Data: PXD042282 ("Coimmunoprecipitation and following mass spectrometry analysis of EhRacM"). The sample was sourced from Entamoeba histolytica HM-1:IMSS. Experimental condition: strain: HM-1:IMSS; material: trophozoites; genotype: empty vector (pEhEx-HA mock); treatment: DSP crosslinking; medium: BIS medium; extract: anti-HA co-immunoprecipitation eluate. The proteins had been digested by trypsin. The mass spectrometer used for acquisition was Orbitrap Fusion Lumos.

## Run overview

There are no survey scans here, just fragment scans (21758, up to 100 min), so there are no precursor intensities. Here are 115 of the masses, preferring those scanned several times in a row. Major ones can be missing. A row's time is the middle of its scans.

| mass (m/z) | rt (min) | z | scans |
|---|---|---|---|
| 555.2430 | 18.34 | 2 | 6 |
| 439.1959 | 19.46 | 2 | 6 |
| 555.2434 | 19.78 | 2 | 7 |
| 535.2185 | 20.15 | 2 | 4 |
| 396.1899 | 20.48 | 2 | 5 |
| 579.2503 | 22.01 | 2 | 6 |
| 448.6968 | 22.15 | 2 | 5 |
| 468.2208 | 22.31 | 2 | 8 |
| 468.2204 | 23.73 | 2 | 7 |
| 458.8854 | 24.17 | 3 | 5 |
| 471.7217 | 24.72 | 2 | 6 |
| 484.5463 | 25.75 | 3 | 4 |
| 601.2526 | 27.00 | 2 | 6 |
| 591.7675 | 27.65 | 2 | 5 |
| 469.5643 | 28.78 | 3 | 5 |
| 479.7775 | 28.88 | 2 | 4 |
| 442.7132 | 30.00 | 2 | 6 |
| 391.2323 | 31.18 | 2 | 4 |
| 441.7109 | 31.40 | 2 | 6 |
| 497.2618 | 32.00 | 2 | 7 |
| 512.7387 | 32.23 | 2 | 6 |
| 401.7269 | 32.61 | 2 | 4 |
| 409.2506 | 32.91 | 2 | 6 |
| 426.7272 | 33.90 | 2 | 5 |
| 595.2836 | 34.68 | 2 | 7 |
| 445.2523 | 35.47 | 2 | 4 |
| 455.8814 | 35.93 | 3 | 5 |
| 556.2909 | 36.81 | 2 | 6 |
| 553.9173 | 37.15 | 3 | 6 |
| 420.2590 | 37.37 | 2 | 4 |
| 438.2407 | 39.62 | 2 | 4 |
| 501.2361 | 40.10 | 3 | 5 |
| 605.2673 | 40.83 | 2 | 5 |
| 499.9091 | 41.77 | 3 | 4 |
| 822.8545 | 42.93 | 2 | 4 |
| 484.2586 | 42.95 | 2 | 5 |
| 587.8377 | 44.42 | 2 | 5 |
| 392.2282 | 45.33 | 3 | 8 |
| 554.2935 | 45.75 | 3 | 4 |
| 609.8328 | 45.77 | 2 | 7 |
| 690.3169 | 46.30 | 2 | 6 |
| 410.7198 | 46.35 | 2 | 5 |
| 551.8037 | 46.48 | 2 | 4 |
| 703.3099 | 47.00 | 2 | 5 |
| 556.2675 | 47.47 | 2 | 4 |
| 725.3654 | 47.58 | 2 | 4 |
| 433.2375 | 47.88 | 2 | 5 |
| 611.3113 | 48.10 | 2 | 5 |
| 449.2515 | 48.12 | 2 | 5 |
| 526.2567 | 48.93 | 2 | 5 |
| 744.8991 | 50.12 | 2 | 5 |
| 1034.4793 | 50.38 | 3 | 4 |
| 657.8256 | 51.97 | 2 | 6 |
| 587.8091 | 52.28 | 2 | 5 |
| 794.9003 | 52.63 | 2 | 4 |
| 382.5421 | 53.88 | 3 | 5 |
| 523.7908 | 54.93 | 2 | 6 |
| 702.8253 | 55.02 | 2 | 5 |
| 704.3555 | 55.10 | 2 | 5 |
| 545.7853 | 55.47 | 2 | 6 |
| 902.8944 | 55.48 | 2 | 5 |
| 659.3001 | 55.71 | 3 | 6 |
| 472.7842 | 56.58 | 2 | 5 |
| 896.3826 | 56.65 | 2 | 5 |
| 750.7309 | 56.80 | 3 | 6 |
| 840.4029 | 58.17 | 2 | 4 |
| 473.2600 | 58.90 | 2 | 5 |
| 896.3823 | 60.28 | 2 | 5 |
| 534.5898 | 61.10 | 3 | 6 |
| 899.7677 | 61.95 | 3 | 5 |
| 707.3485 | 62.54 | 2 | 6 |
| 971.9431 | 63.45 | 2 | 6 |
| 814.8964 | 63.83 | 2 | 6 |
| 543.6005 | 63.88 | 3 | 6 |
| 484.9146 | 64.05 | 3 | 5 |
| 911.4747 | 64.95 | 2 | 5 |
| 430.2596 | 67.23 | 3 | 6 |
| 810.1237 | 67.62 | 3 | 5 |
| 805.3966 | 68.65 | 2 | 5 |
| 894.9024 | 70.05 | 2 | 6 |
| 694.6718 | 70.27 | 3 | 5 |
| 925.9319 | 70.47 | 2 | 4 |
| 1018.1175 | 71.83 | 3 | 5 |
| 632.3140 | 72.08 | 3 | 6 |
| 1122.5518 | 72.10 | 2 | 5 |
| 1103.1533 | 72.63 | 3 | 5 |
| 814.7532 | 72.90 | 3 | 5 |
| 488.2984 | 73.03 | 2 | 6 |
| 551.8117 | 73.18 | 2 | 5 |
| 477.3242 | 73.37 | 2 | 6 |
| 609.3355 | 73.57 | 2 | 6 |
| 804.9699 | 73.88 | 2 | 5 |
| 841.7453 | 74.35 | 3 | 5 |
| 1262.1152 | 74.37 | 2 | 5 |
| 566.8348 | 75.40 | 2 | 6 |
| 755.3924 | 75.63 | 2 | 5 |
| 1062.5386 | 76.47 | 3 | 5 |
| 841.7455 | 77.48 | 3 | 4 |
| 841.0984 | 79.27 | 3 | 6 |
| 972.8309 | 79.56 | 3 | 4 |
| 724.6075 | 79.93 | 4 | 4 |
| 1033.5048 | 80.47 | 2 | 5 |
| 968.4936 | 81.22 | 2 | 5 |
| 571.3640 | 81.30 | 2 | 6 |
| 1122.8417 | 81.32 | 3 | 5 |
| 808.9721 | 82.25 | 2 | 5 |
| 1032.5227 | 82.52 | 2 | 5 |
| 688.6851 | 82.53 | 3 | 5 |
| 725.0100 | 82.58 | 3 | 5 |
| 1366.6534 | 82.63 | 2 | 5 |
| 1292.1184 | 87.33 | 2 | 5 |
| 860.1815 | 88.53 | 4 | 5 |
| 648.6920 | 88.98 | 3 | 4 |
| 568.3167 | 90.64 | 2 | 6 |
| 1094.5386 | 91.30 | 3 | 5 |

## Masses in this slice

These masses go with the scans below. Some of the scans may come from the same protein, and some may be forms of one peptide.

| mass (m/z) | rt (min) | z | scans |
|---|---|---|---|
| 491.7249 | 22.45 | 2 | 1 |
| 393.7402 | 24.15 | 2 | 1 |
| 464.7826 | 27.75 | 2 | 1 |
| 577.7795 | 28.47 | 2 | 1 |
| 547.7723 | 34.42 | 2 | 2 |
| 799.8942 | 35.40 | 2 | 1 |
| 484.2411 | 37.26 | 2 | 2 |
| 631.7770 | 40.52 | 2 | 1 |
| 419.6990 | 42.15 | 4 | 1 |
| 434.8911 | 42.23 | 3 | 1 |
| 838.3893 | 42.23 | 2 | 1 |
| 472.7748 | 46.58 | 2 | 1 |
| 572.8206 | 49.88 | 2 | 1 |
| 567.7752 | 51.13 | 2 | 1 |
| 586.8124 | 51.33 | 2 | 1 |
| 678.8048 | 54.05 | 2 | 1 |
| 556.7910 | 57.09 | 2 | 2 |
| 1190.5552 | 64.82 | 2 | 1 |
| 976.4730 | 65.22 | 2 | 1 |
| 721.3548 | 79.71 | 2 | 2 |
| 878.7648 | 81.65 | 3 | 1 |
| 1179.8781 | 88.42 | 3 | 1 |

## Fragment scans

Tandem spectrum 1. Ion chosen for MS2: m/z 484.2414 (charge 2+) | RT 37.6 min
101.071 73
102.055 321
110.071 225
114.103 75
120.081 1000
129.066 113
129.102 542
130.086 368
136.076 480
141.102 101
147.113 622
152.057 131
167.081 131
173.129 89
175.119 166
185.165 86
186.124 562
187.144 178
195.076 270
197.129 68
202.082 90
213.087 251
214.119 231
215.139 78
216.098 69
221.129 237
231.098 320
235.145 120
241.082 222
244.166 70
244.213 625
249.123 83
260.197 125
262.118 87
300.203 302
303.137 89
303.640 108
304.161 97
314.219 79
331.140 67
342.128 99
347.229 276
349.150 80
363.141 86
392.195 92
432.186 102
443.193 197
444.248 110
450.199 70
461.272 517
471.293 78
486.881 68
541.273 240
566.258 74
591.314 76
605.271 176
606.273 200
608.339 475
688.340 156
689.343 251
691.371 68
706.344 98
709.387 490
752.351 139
Sequence: EETFNSIK
Chance of being right: 99%
Peak identities: {"F immonium": 120.081, "y1": 147.113, "y1-18": 129.102, "y4": 461.272, "y6": 709.387, "y5": 608.339, "y1-17": 130.086, "a1": 102.055, "a2": 231.098, "y3": 347.229, "b2-18": 241.082, "y2": 260.197, "y4-17": 444.248, "b3-18": 342.128, "FNS internal": 349.150, "y5-17": 591.314, "TFNS internal": 450.199, "y6-18": 691.371, "FNS-18 internal": 331.140}

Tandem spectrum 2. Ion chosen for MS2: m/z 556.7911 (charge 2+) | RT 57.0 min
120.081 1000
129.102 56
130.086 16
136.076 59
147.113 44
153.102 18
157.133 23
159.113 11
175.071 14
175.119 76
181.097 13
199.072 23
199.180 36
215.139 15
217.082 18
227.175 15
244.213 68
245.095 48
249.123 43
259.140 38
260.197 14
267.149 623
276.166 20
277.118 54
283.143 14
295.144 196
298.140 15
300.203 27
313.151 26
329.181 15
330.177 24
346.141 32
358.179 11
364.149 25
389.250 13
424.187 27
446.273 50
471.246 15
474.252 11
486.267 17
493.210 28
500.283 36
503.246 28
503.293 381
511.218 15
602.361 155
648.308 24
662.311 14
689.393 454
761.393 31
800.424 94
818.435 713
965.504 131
Sequence: FFESVGGITR
Chance of being right: 99%
Peak identities: {"F immonium": 120.081, "y8": 818.435, "a2": 267.149, "y7": 689.393, "y5": 503.293, "b2": 295.144, "y6": 602.361, "y9": 965.504, "y8-18": 800.424, "y1": 175.119, "FE internal": 277.118, "y4": 446.273, "FE-28 internal": 249.123, "y2-17": 259.140, "FES-18 internal": 346.141, "b4-18": 493.210, "b3": 424.187, "FES internal": 364.149, "ES-18 internal": 199.072, "y2": 276.166, "ES internal": 217.082, "y5-17": 486.267, "GGIT internal": 329.181, "IT internal": 215.139, "b4": 511.218, "y3": 389.250, "y9-18^2+": 474.252}

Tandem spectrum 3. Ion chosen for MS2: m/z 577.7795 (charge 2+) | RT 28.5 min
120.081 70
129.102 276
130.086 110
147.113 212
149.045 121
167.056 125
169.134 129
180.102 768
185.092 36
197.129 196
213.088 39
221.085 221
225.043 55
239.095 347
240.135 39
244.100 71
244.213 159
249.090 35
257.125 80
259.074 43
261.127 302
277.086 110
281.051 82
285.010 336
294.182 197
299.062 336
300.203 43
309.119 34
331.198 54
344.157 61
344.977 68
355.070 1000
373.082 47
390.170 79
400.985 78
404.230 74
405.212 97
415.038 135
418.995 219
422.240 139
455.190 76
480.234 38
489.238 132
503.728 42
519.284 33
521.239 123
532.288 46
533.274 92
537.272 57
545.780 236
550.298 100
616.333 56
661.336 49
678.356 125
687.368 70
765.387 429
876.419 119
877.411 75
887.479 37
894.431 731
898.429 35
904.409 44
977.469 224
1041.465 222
Sequence: IM(ox)ESQQQFK
Chance of being right: 99%
Peak identities: {"y7": 894.431, "y6": 765.387, "b2": 261.127, "y1-18": 129.102, "parent-64^2+": 545.780, "y8-64": 977.469, "y8": 1041.465, "y1": 147.113, "y2": 294.182, "b2-64": 197.129, "y3": 422.240, "y8-64^2+": 489.238, "y5": 678.356, "y8^2+": 521.239, "y7-18": 876.419, "y1-17": 130.086, "y4": 550.298, "y3-17": 405.212, "y4-17": 533.274, "b3": 390.170, "y7-17": 877.411, "y3-18": 404.230, "F immonium": 120.081, "SQQ internal": 344.157, "y5-17": 661.336, "y4-18": 532.288}

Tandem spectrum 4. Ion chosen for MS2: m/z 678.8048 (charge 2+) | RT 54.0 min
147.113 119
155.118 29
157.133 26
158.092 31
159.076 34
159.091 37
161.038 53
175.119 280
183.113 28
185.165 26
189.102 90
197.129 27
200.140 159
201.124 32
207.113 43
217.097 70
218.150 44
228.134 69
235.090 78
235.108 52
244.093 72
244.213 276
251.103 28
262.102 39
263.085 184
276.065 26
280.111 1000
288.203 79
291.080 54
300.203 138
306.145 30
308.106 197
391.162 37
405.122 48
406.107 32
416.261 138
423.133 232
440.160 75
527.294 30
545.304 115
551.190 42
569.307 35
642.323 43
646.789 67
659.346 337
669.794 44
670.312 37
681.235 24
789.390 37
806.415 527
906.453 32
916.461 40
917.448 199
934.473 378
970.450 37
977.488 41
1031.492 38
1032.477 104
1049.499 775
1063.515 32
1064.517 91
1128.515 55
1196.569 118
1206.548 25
Sequence: C(cam)FDQFNEQIR
Chance of being right: 99%
Peak identities: {"a2": 280.111, "y8": 1049.499, "y6": 806.415, "y7": 934.473, "y5": 659.346, "y1": 175.119, "b3": 423.133, "y7-17": 917.448, "b2": 308.106, "y3": 416.261, "y9": 1196.569, "y4": 545.304, "y8-17": 1032.477, "y2": 288.203, "DQ internal": 244.093, "b3-18": 405.122, "parent-18^2+": 669.794, "y5-17": 642.323, "b4": 551.190, "y7-18": 916.461, "y8-18": 1031.492, "y6-17": 789.390, "FDQ internal": 391.162, "y1-17": 158.092, "y4-18": 527.294, "b5-17": 681.235}

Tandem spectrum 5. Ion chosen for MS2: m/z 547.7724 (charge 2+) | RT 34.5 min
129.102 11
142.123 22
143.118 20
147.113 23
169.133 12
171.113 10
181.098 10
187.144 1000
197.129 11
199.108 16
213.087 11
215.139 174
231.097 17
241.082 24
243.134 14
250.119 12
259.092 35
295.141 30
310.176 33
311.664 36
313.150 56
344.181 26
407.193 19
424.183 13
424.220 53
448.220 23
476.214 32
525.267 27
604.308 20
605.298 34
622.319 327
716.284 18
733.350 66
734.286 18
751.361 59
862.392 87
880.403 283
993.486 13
Sequence: TIEEPTNYK
Chance of being right: 99%
Peak identities: {"a2": 187.144, "y5": 622.319, "y7": 880.403, "b2": 215.139, "y7-18": 862.392, "y6-18": 733.350, "y6": 751.361, "PTN internal": 313.150, "y3": 424.220, "y5^2+": 311.664, "EE internal": 259.092, "y5-17": 605.298, "y2": 310.176, "PTNY internal": 476.214, "PTN-18 internal": 295.141, "y4": 525.267, "b3": 344.181, "EE-18 internal": 241.082, "y1": 147.113, "y5-18": 604.308, "y3-17": 407.193, "EE-28 internal": 231.097, "PT internal": 199.108, "IE internal": 243.134, "y8": 993.486, "y1-18": 129.102, "b2-18": 197.129, "PT-18 internal": 181.098, "PT-28 internal": 171.113}

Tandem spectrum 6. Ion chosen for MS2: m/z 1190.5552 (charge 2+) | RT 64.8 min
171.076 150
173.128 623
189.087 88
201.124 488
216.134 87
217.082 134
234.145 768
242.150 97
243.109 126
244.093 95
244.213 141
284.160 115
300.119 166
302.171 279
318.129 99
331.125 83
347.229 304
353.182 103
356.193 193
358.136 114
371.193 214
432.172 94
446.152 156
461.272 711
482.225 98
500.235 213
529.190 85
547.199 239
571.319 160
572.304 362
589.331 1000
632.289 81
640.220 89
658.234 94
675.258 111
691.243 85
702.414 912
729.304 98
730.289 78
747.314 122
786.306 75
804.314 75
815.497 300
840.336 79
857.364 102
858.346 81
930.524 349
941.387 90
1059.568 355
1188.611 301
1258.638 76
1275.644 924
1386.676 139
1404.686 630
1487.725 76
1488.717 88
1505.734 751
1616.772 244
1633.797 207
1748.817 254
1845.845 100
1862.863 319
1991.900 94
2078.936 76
Sequence: SITSENDQTESEEDIIQNISK
Chance of being right: 99%
Peak identities: {"y5": 589.331, "y11": 1275.644, "y6": 702.414, "y2": 234.145, "y13": 1505.734, "y4": 461.272, "y12": 1404.686, "a2": 173.128, "b2": 201.124, "y5-17": 572.304, "y9": 1059.568, "y8": 930.524, "y16": 1862.863, "y3": 347.229, "y10": 1188.611, "y7": 815.497, "b3": 302.171, "y15": 1748.817, "y14-17": 1616.772, "b4-18": 371.193, "b5-18": 500.235, "y14": 1633.797, "IQN internal": 356.193, "TSE-18 internal": 300.119, "y5-18": 571.319, "SEND internal": 446.152, "TS-18 internal": 171.076, "y12-18": 1386.676, "SE internal": 217.082, "QN internal": 243.109, "b7": 747.314, "b3-18": 284.160, "NDQ internal": 358.136, "b8-18": 857.364, "y16-17": 1845.845, "TSE internal": 318.129, "b7-18": 729.304, "IQ internal": 242.150, "EN internal": 244.093, "TSEN internal": 432.172, "y17": 1991.900, "y13-17": 1488.717, "TS internal": 189.087, "y2-18": 216.134, "SEN internal": 331.125, "b8-17": 858.346, "b6": 632.289, "b7-17": 730.289, "y18": 2078.936, "y13-18": 1487.725}

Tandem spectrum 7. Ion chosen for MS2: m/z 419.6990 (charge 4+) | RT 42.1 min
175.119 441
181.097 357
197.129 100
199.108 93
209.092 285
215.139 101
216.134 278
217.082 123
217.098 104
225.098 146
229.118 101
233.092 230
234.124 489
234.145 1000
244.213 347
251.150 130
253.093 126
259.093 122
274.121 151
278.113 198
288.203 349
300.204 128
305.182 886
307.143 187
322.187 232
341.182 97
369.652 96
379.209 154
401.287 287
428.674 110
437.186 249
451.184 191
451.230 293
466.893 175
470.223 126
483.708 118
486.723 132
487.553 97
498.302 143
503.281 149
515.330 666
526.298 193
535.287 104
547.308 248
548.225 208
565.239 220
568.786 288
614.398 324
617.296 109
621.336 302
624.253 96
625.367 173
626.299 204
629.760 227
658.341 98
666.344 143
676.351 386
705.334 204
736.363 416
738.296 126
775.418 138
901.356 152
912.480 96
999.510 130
Sequence: YNFDHSHVEEIASK
Chance of being right: 99%
Peak identities: {"y2": 234.145, "y3": 305.182, "y6": 676.351, "y10^2+": 568.786, "y2-18": 216.134, "y5": 547.308, "b10^2+": 629.760, "b9^2+": 565.239, "y11^2+": 626.299, "b2": 278.113, "b7^2+": 451.184, "y12^3+": 466.893, "y7-18^2+": 379.209, "b7": 901.356, "y7": 775.418, "y9": 999.510, "y11-18^2+": 617.296, "y6-18": 658.341, "y8": 912.480}

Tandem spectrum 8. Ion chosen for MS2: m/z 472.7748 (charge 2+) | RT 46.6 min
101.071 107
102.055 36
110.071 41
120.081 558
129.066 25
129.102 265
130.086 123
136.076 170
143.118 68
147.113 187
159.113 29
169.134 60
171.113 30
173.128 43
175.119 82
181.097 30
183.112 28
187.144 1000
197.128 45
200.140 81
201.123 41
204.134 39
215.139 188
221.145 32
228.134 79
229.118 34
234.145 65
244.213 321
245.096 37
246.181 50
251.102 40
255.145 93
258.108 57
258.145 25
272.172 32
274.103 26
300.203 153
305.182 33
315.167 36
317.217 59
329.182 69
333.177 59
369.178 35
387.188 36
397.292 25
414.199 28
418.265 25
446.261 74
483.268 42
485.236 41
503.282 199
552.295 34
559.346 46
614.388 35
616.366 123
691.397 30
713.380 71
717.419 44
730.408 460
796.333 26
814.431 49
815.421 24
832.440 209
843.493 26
Sequence: TLNIGEAVK
Chance of being right: 99%
Peak identities: {"a2": 187.144, "y7": 730.408, "y1-18": 129.102, "y5": 503.282, "b2": 215.139, "y1": 147.113, "y6": 616.366, "y1-17": 130.086, "LN-28 internal": 200.140, "LN internal": 228.134, "y4": 446.261, "y7-17": 713.380, "b3": 329.182, "IG-28 internal": 143.118, "y3": 317.217, "GEA internal": 258.108, "y2": 246.181, "b2-18": 197.128, "E immonium": 102.055, "IG internal": 171.113, "NIGE internal": 414.199, "y8": 843.493}

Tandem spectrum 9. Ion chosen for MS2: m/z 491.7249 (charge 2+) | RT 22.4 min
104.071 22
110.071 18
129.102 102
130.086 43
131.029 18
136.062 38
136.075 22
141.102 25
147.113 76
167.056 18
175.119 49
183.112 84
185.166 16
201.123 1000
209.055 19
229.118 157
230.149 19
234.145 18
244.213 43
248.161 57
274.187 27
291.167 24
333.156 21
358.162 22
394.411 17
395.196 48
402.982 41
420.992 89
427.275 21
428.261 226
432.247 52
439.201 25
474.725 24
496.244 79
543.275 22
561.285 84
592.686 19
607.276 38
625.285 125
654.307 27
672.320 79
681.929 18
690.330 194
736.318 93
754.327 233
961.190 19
Sequence: DLEETM(ox)TK
Chance of being right: 99%
Peak identities: {"a2": 201.123, "y6": 754.327, "y6-64": 690.330, "b2": 229.118, "y5": 625.285, "y1-18": 129.102, "y6-18": 736.318, "y5-64": 561.285, "y4": 496.244, "y1": 147.113, "y2": 248.161, "y4-64": 432.247, "y3": 395.196, "y1-17": 130.086, "y5-18": 607.276, "b3": 358.162, "y2-18": 230.149}

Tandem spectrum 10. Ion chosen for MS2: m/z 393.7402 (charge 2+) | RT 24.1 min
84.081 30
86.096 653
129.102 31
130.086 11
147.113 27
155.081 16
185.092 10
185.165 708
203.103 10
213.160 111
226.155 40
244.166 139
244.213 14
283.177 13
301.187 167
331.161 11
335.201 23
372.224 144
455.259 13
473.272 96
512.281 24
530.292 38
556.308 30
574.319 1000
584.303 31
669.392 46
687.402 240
Sequence: VITTAGPK
Chance of being right: 99%
Peak identities: {"y6": 574.319, "a2": 185.165, "L/I immonium": 86.096, "y7": 687.402, "y3": 301.187, "y4": 372.224, "y2": 244.166, "b2": 213.160, "y5": 473.272, "y7-18": 669.392, "y2-18": 226.155, "y1-18": 129.102, "K-17 immonium": 84.081, "y6-18": 556.308, "y1": 147.113, "y7-18^2+": 335.201, "GP internal": 155.081, "y5-18": 455.259, "y3-18": 283.177, "y1-17": 130.086, "TTAG internal": 331.161, "TT internal": 203.103, "TT-18 internal": 185.092}

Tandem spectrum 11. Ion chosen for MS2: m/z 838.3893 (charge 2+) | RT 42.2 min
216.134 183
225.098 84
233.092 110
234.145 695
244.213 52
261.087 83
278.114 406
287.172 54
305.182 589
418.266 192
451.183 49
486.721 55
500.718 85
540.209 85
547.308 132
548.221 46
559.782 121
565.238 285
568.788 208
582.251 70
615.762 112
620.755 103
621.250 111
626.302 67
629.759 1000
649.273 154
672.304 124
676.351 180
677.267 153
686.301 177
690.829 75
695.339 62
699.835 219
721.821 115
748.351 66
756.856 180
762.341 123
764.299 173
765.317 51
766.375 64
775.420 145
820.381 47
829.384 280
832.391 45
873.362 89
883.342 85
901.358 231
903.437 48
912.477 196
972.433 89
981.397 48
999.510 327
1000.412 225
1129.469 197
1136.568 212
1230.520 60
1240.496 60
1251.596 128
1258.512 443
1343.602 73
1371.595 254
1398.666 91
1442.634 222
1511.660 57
Same neutral mass as scan 7, at another charge and at about the same time. The peaks in common include that scan's y3, y5, y6, y7, y8, y9, y10^2+ and y11^2+.
Sequence: YNFDHSHVEEIASK
Chance of being right: 99%
Peak identities: {"b10^2+": 629.759, "y2": 234.145, "y3": 305.182, "b10": 1258.512, "b2": 278.114, "y9": 999.510, "b9^2+": 565.238, "parent-18^2+": 829.384, "b11": 1371.595, "b7": 901.358, "b12": 1442.634, "y12^2+": 699.835, "y10": 1136.568, "y10^2+": 568.788, "b9": 1129.469, "y8": 912.477, "y4": 418.266, "y2-18": 216.134, "y6": 676.351, "y13^2+": 756.856, "b11^2+": 686.301, "b6": 764.299, "a5": 649.273, "b5": 677.267, "y7": 775.420, "y5": 547.308, "y11": 1251.596, "y10-18^2+": 559.782, "b12^2+": 721.821, "b10-17^2+": 621.250, "b10-18^2+": 620.755, "y12": 1398.666, "a7": 873.362, "b8^2+": 500.718, "b4": 540.209, "b7-18": 883.342, "HS internal": 225.098, "b2-17": 261.087, "y12-18^2+": 690.829, "a11": 1343.602, "y11^2+": 626.302, "y13-17^2+": 748.351, "a10": 1230.520, "b10-18": 1240.496, "b13-18": 1511.660, "y3-18": 287.172, "b7^2+": 451.183}

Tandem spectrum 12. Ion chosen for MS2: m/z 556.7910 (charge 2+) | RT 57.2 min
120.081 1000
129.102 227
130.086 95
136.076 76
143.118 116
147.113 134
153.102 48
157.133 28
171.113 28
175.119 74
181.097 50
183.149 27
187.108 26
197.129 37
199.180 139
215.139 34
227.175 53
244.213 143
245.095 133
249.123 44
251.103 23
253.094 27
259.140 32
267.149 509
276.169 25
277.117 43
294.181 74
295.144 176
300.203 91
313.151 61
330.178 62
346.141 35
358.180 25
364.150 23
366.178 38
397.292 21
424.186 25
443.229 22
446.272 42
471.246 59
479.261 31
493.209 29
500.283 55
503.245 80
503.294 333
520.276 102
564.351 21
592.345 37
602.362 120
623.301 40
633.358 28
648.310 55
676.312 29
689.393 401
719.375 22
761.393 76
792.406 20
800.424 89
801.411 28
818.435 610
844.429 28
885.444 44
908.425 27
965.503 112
Same precursor as scan 2 and at about the same time. Recurring here: that scan's y1, y2, y4, y5, y6, y7, y8 and y9.
Sequence: FFESVGGITR
Chance of being right: 99%
Peak identities: {"F immonium": 120.081, "y8": 818.435, "a2": 267.149, "y7": 689.393, "y5": 503.294, "b2": 295.144, "y6": 602.362, "GI-28 internal": 143.118, "y9": 965.503, "y8-18": 800.424, "y1": 175.119, "FE-28 internal": 249.123, "FE internal": 277.117, "y4": 446.272, "IT-18 internal": 197.129, "FES-18 internal": 346.141, "IT internal": 215.139, "y2-17": 259.140, "b4-18": 493.209, "GI internal": 171.113, "y8-17": 801.411, "SV internal": 187.108, "y2": 276.169, "b3": 424.186, "FES internal": 364.150}

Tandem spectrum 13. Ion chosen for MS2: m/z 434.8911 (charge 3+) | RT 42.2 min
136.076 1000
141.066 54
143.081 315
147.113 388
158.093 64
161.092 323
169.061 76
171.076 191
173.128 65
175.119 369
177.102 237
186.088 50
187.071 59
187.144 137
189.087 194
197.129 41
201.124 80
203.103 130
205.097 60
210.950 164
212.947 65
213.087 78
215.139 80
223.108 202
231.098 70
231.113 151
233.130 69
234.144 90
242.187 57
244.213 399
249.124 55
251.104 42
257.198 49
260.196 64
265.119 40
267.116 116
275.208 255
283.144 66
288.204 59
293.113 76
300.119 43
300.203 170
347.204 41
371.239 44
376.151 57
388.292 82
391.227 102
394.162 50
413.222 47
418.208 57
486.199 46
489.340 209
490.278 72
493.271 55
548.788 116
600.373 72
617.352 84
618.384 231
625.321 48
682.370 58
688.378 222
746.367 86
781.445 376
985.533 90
Sequence: STEGFYETIKK
Chance of being right: 99%
Peak identities: {"Y immonium": 136.076, "y1": 147.113, "y6": 781.445, "a2": 161.092, "y2": 275.208, "GF-28 internal": 177.102, "y5": 618.384, "y4": 489.340, "b2": 189.087, "b2-18": 171.076, "TI-28 internal": 187.144, "TE-28 internal": 203.103, "y9-18^2+": 548.788, "y6^2+": 391.227, "y8": 985.533, "y3": 388.292, "TI internal": 215.139, "TE-18 internal": 213.087, "EG-18 internal": 169.061, "YE internal": 293.113, "y5-18": 600.373, "TE internal": 231.098, "GF internal": 205.097, "EG internal": 187.071, "IK internal": 242.187, "YET-18 internal": 376.151, "y8^2+": 493.271, "YET internal": 394.162, "y2-18": 257.198, "b3-18": 300.119, "TI-18 internal": 197.129, "YE-28 internal": 265.119}

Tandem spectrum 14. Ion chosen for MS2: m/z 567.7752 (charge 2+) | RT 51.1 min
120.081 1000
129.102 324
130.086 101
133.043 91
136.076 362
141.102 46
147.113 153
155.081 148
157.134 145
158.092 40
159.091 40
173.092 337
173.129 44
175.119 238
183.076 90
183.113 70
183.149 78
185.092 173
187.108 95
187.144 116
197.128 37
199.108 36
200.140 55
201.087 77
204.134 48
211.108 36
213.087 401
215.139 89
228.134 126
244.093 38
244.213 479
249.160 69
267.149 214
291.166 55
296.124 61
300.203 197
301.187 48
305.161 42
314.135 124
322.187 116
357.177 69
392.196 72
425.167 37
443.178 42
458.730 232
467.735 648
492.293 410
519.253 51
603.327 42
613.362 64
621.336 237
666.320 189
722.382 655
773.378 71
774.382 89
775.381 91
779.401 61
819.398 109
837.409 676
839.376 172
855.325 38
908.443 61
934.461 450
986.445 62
Sequence: EAPDTEGIFR
Chance of being right: 99%
Peak identities: {"F immonium": 120.081, "y7": 837.409, "y6": 722.382, "y8^2+": 467.735, "y8": 934.461, "y4": 492.293, "PD internal": 213.087, "a2": 173.092, "y1": 175.119, "y5": 621.336, "y8-18^2+": 458.730, "PD-28 internal": 185.092, "PDT internal": 314.135, "y2": 322.187, "y7-18": 819.398, "b2-18": 183.076, "b2": 201.087, "PDT-18 internal": 296.124, "PDTE internal": 443.178, "y2-17": 305.161, "y5-18": 603.327, "y1-17": 158.092}

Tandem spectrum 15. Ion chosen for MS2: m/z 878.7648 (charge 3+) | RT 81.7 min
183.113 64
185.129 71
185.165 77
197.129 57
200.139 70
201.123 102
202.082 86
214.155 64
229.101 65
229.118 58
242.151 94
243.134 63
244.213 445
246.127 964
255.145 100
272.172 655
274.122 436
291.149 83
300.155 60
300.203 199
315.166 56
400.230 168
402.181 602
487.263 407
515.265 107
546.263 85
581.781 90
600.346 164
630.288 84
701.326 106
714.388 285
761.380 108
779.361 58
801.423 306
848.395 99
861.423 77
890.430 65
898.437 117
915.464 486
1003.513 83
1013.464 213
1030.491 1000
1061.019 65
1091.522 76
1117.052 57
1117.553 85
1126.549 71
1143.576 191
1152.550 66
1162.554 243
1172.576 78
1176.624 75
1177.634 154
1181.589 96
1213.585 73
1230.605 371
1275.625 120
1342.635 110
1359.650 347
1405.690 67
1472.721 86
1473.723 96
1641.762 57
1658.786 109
Sequence: C(cam)LQIDAFKDAIESIDNSNLSQPR
Chance of being right: 99%
Peak identities: {"y9": 1030.491, "a2": 246.127, "y2": 272.172, "b3": 402.181, "y8": 915.464, "b2": 274.122, "y4": 487.263, "y11": 1230.605, "y12": 1359.650, "y7": 801.423, "y6": 714.388, "b10": 1162.554, "y9-17": 1013.464, "y10": 1143.576, "y3": 400.230, "y5": 600.346, "y8-17": 898.437, "y15": 1658.786, "b4": 515.265, "b6": 701.326, "SI internal": 201.123, "y2-17": 255.145, "b7": 848.395, "y13 isotope": 1473.723, "LQ internal": 242.151, "b10^2+": 581.781, "y13": 1472.721, "NS internal": 202.082, "b9^2+": 546.263, "y20^2+ isotope": 1117.553, "b5": 630.288, "y21-17^2+": 1172.576, "b9": 1091.522, "y11-17": 1213.585, "y10-17": 1126.549, "AI internal": 185.129, "SI-18 internal": 183.113, "LQ-28 internal": 214.155, "IE internal": 243.134, "IDA internal": 300.155, "ID internal": 229.118, "y20^2+": 1117.052, "y15-17": 1641.762, "KDA internal": 315.166}

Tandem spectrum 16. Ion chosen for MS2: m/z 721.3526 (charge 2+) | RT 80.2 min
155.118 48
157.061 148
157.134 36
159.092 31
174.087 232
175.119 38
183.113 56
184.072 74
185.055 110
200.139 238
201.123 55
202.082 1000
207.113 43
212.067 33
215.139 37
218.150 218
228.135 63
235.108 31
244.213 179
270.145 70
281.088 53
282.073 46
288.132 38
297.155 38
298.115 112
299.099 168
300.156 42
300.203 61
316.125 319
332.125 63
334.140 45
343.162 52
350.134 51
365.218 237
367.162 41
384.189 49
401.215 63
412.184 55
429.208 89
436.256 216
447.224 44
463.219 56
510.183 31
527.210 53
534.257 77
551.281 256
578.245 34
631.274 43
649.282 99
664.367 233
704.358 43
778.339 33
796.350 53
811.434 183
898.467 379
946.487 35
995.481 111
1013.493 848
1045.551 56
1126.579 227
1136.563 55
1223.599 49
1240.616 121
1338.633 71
Sequence: NSNIDSFIDAFAK
Chance of being right: 99%
Peak identities: {"b2": 202.082, "y9": 1013.493, "y8": 898.467, "b3": 316.125, "y5": 551.281, "y2-18": 200.139, "y3": 365.218, "y6": 664.367, "a2": 174.087, "y10": 1126.579, "y2": 218.150, "y4": 436.256, "y7": 811.434, "b3-17": 299.099, "y11": 1240.616, "b3-18": 298.115, "y9-18": 995.481, "b2-17": 185.055, "b4": 429.208, "y5-17": 534.257, "b2-18": 184.072, "NI internal": 228.135, "DSF-18 internal": 332.125, "a4": 401.215, "IDSF internal": 463.219, "b4-17": 412.184, "y2-17": 201.123, "b5-17": 527.210, "NID internal": 343.162, "DSF internal": 350.134, "y11-17": 1223.599, "DAF internal": 334.140, "FIDA internal": 447.224, "b6": 631.274, "SF-28 internal": 207.113, "IDA internal": 300.156, "a3": 288.132, "b7": 778.339, "SF internal": 235.108}

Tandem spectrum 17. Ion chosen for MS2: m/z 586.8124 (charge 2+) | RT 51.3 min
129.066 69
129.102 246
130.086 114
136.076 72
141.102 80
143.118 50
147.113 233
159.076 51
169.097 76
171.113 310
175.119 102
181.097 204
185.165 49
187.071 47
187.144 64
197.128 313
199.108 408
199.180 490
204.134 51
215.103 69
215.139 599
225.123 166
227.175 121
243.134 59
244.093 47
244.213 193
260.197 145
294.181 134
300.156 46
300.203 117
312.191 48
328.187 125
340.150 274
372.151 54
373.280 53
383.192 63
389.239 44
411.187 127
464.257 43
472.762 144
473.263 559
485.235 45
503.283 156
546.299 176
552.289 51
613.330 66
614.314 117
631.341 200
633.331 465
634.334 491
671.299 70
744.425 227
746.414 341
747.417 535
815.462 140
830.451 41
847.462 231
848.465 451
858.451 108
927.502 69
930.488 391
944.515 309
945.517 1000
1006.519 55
Sequence: EIDALQNEIK
Chance of being right: 99%
Peak identities: {"a2": 215.139, "y8": 930.488, "b3-18": 340.150, "y1-18": 129.102, "y1": 147.113, "y6": 744.425, "y5": 631.341, "b2-18": 225.123, "y4": 503.283, "y2": 260.197, "y7": 815.462, "b4-18": 411.187, "y5-17": 614.314, "y1-17": 130.086, "y5-18": 613.330, "b2": 243.134, "QNE internal": 372.151, "IDA internal": 300.156, "LQNE internal": 485.235, "y3": 389.239}
Probably mixed in: IIPTISGTVNR (2+), giving y1 175.119, b2 227.175, y5 546.299, y6 633.331, y7 746.414, y8 847.462, y9 944.515

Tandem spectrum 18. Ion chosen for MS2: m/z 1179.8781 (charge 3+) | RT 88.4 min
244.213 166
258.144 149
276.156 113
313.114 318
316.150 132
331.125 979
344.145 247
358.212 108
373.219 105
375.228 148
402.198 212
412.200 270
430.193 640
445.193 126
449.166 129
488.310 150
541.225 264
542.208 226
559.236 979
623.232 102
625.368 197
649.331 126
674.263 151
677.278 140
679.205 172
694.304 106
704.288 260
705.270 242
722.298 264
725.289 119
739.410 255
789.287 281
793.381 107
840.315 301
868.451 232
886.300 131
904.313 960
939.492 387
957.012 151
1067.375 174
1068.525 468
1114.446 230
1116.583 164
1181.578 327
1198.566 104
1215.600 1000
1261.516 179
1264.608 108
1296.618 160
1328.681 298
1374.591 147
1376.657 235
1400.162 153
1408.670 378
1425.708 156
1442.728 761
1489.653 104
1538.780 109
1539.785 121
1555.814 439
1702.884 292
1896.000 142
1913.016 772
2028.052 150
Sequence: NTDVEYPQWM(ox)DDDPLFINIFEAENHLVEK
Chance of being right: 99%
Peak identities: {"y10": 1215.600, "b3": 331.125, "b5": 559.236, "y16": 1913.016, "y12": 1442.728, "b4": 430.193, "y9": 1068.525, "y13": 1555.814, "y8": 939.492, "y23^2+": 1408.670, "b3-18": 313.114, "y11": 1328.681, "y14": 1702.884, "PQWM(ox)DD internal": 789.287, "PQW internal": 412.200, "b5-18": 541.225, "b6": 722.298, "b6-18": 704.288, "y6": 739.410, "DVE internal": 344.145, "b6-17": 705.270, "y7": 868.451, "b5-17": 542.208, "a4": 402.198, "y5": 625.368, "y12-17": 1425.708, "y23-17^2+": 1400.162, "y16^2+": 957.012, "PQWM(ox)D internal": 674.263, "y17": 2028.052, "y4": 488.310, "y2-18": 258.144, "y3": 375.228, "y16-17": 1896.000, "TDV internal": 316.150, "TDVE internal": 445.193, "y13-17 isotope": 1539.785, "y2": 276.156, "y13-17": 1538.780, "PLF internal": 358.212, "a6": 694.304, "y10-17": 1198.566}

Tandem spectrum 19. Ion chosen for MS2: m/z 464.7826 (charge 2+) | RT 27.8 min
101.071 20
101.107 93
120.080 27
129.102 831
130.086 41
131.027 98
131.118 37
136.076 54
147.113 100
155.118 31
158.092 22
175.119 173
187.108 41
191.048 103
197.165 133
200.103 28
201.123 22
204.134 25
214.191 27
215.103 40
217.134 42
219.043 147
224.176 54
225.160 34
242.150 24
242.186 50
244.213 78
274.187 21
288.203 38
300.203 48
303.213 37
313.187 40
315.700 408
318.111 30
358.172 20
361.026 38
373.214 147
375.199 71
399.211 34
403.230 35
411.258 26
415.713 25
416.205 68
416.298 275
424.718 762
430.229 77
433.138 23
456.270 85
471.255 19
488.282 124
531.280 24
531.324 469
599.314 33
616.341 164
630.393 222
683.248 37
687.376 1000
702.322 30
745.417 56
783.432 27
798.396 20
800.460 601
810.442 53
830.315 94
Sequence: KLAQLAER
Chance of being right: 99%
Peak identities: {"y6": 687.376, "y7": 800.460, "y1": 175.119, "y5": 616.341, "y4": 488.282, "a1": 101.107, "parent-17^2+": 456.270, "y3": 375.199, "b2-18": 224.176, "b2": 242.186, "LAQ internal": 313.187, "b2-17": 225.160, "y5-17": 599.314, "a2": 214.191, "y7-17": 783.432, "y1-17": 158.092, "y3-17": 358.172, "Q immonium": 101.071, "y4-17": 471.255}

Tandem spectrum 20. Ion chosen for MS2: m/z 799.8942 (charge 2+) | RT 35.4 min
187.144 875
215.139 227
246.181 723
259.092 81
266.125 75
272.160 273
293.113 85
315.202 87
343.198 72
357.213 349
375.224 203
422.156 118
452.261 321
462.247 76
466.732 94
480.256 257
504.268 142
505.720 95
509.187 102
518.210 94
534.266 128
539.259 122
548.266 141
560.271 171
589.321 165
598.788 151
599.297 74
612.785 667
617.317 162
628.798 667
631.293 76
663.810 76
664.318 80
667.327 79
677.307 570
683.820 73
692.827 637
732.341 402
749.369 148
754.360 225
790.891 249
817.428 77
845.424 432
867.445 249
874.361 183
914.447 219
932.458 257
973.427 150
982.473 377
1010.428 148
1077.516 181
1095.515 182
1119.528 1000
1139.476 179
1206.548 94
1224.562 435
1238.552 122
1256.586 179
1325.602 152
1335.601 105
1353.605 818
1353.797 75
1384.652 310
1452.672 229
Sequence: TIGAHHDISYEEVK
Chance of being right: 99%
Peak identities: {"y9": 1119.528, "a2": 187.144, "b12": 1353.605, "y2": 246.181, "b11^2+": 612.785, "y10^2+": 628.798, "y12^2+": 692.827, "b12^2+": 677.307, "b11": 1224.562, "b8": 845.424, "b7": 732.341, "y8": 982.473, "y3-18": 357.213, "a5": 452.261, "y12": 1384.652, "b3": 272.160, "b9": 932.458, "b5": 480.256, "y7": 867.445, "parent-18^2+": 790.891, "b13": 1452.672, "b2": 215.139, "y6": 754.360, "b9-18": 914.447, "y3": 375.224, "b10": 1095.515, "b10-18": 1077.516, "y10": 1256.586, "y9^2+": 560.271, "a6": 589.321, "b6": 617.317, "a12": 1325.602, "y13^2+": 749.369, "y4": 504.268, "b10^2+": 548.266, "b10-18^2+": 539.259, "YEE internal": 422.156, "b12-18": 1335.601, "SYEE internal": 509.187, "b9^2+": 466.732, "b11-18": 1206.548, "a4": 315.202, "YE internal": 293.113, "EE internal": 259.092, "y11^2+": 664.318, "y5": 667.327, "a8": 817.428, "b5-18": 462.247, "GAH internal": 266.125, "y12-18^2+": 683.820, "b4": 343.198}

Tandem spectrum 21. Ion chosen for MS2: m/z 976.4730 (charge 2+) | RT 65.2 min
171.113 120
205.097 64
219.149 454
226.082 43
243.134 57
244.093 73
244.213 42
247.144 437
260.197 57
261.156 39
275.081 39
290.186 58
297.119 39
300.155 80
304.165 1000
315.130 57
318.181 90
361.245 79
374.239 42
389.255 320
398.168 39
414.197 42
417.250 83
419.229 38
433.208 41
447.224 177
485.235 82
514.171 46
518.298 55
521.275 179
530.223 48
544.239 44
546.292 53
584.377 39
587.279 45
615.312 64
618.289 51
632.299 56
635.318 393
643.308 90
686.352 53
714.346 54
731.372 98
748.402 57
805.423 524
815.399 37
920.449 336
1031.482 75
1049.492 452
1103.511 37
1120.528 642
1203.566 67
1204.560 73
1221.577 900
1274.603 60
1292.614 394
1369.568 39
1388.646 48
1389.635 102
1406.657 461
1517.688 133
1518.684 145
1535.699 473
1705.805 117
Sequence: VFGIENATAEDGINC(cam)TIK
Chance of being right: 99%
Peak identities: {"b3": 304.165, "y11": 1221.577, "y10": 1120.528, "y7": 805.423, "y14": 1535.699, "y13": 1406.657, "a2": 219.149, "y9": 1049.492, "b2": 247.144, "y12": 1292.614, "y5": 635.318, "y8": 920.449, "a4": 389.255, "y4": 521.275, "FGIE internal": 447.224, "y14-17": 1518.684, "y14-18": 1517.688, "GI internal": 171.113, "y16": 1705.805, "y13-17": 1389.635, "b7": 731.372, "FGI internal": 318.181, "b6-17": 643.308, "b4": 417.250, "GIE internal": 300.155, "y3": 361.245, "y9-18": 1031.482, "EN internal": 244.093, "y11-18 isotope": 1204.560, "y11-18": 1203.566, "FG internal": 205.097, "y12-18": 1274.603, "ENA internal": 315.130, "y6": 748.402, "IE internal": 243.134, "y2": 260.197, "a5": 518.298, "b7-17": 714.346, "b5": 546.292, "y5-17": 618.289, "y13-18": 1388.646, "EN-18 internal": 226.082, "GIEN internal": 414.197, "ENA-18 internal": 297.119, "NC(cam) internal": 275.081, "y10-17": 1103.511, "b8-17": 815.399}

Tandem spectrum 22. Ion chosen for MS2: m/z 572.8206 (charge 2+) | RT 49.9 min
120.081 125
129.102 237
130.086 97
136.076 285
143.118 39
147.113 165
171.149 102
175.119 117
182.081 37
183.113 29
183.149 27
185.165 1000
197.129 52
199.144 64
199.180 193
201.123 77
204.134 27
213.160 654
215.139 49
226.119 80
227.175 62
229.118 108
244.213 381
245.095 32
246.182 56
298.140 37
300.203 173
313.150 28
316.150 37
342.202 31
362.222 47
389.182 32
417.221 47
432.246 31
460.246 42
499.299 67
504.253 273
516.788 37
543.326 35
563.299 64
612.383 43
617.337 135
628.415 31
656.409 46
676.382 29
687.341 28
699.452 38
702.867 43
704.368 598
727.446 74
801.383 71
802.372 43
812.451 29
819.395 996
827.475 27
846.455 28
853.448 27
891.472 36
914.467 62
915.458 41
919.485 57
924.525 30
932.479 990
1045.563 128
Sequence: VLIDSLSNQR
Chance of being right: 99%
Peak identities: {"a2": 185.165, "y7": 819.395, "y8": 932.479, "b2": 213.160, "y6": 704.368, "y4": 504.253, "LI-28 internal": 199.180, "y5": 617.337, "y9": 1045.563, "y1": 175.119, "ID internal": 229.118, "SL internal": 201.123, "y7-18": 801.383, "LI internal": 227.175, "y8-18": 914.467, "y3": 417.221, "y7-17": 802.372, "y8-17": 915.458, "IDS-18 internal": 298.140, "IDS internal": 316.150, "LID internal": 342.202, "SL-18 internal": 183.113, "y6-17": 687.341}

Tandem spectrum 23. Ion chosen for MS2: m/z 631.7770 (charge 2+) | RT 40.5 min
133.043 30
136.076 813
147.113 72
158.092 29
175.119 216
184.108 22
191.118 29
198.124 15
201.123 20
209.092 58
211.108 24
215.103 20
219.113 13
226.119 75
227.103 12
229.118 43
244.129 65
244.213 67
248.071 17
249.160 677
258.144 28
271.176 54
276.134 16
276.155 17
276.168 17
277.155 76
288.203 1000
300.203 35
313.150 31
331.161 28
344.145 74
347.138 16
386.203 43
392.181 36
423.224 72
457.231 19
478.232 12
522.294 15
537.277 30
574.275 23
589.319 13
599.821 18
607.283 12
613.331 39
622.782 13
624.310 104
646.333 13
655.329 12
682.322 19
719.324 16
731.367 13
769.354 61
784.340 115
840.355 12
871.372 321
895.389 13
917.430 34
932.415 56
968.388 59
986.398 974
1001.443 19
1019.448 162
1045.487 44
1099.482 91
Sequence: YIDSC(cam)SNFTR
Chance of being right: 99%
Peak identities: {"y8": 986.398, "Y immonium": 136.076, "a2": 249.160, "y7": 871.372, "y1": 175.119, "y6": 784.340, "y5": 624.310, "y9": 1099.482, "b2": 277.155, "y8-18": 968.388, "ID internal": 229.118, "b3": 392.181, "C(cam) immonium": 133.043, "y4": 537.277, "y1-17": 158.092, "ID-28 internal": 201.123, "SC(cam) internal": 248.071, "y2": 276.168, "y5-17": 607.283}
Probably mixed in: DKSYSC(cam)VFEK (2+), giving y1 147.113, b2 244.129, y2 276.155, b3 331.161, y3 423.224, y4 522.294, y5 682.322, y6 769.354, b7 840.355, y7 932.415, y8 1019.448

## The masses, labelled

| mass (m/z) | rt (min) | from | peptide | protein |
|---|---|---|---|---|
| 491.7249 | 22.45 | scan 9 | DLEETM(ox)TK | RhoGAP domain containing protein (C4LV70) |
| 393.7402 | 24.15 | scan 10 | VITTAGPK | Alcohol dehydrogenase, putative (C4LVY0) |
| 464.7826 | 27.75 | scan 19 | KLAQLAER | Alcohol dehydrogenase, putative (C4LVY0) |
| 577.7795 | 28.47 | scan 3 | IM(ox)ESQQQFK | RhoGAP domain containing protein (C4LV70) |
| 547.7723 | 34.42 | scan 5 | TIEEPTNYK | Alcohol dehydrogenase, putative (C4LVY0) |
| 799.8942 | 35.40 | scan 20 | TIGAHHDISYEEVK | Alcohol dehydrogenase, putative (C4LVY0) |
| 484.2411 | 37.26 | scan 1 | EETFNSIK | RhoGAP domain containing protein (C4LV70) |
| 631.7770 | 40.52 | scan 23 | YIDSC(cam)SNFTR | RhoGAP domain containing protein (C4LV70) |
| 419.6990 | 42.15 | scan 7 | YNFDHSHVEEIASK | Alcohol dehydrogenase, putative (C4LVY0) |
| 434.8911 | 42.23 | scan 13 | STEGFYETIKK | RhoGAP domain containing protein (C4LV70) |
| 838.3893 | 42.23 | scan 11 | YNFDHSHVEEIASK | Alcohol dehydrogenase, putative (C4LVY0) |
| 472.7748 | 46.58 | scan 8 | TLNIGEAVK | RhoGAP domain containing protein (C4LV70) |
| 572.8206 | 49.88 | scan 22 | VLIDSLSNQR | RhoGAP domain containing protein (C4LV70) |
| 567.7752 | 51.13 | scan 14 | EAPDTEGIFR | RhoGAP domain containing protein (C4LV70) |
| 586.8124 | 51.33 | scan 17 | EIDALQNEIK | RhoGAP domain containing protein (C4LV70) |
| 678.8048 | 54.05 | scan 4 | C(cam)FDQFNEQIR | RhoGAP domain containing protein (C4LV70) |
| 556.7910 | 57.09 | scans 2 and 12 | FFESVGGITR | Alcohol dehydrogenase, putative (C4LVY0) |
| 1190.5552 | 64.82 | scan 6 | SITSENDQTESEEDIIQNISK | RhoGAP domain containing protein (C4LV70) |
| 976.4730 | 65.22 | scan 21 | VFGIENATAEDGINC(cam)TIK | Alcohol dehydrogenase, putative (C4LVY0) |
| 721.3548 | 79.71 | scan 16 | NSNIDSFIDAFAK | RhoGAP domain containing protein (C4LV70) |
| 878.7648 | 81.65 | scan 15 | C(cam)LQIDAFKDAIESIDNSNLSQPR | RhoGAP domain containing protein (C4LV70) |
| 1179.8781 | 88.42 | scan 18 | NTDVEYPQWM(ox)DDDPLFINIFEAENHLVEK | RhoGAP domain containing protein (C4LV70) |

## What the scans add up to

- Scans 1, 3, 4, 6, 8, 9, 13, 14, 15, 16, 17, 18, 22 and 23: 14 peptides of RhoGAP domain containing protein (EHI_182930, C4LV70). These scans cover residues 63-93, 102-120, 158-188, 229-236, 291-328, 379-391, 417-439, 644-653 and 660-667 of its 934 residues.
- Scans 2, 5, 7, 10, 11, 12, 19, 20 and 21: 7 peptides of Alcohol dehydrogenase, putative (EHI_125950, C4LVY0). These scans cover residues 226-242, 306-341, 345-358 and 363-376 of its 383 residues.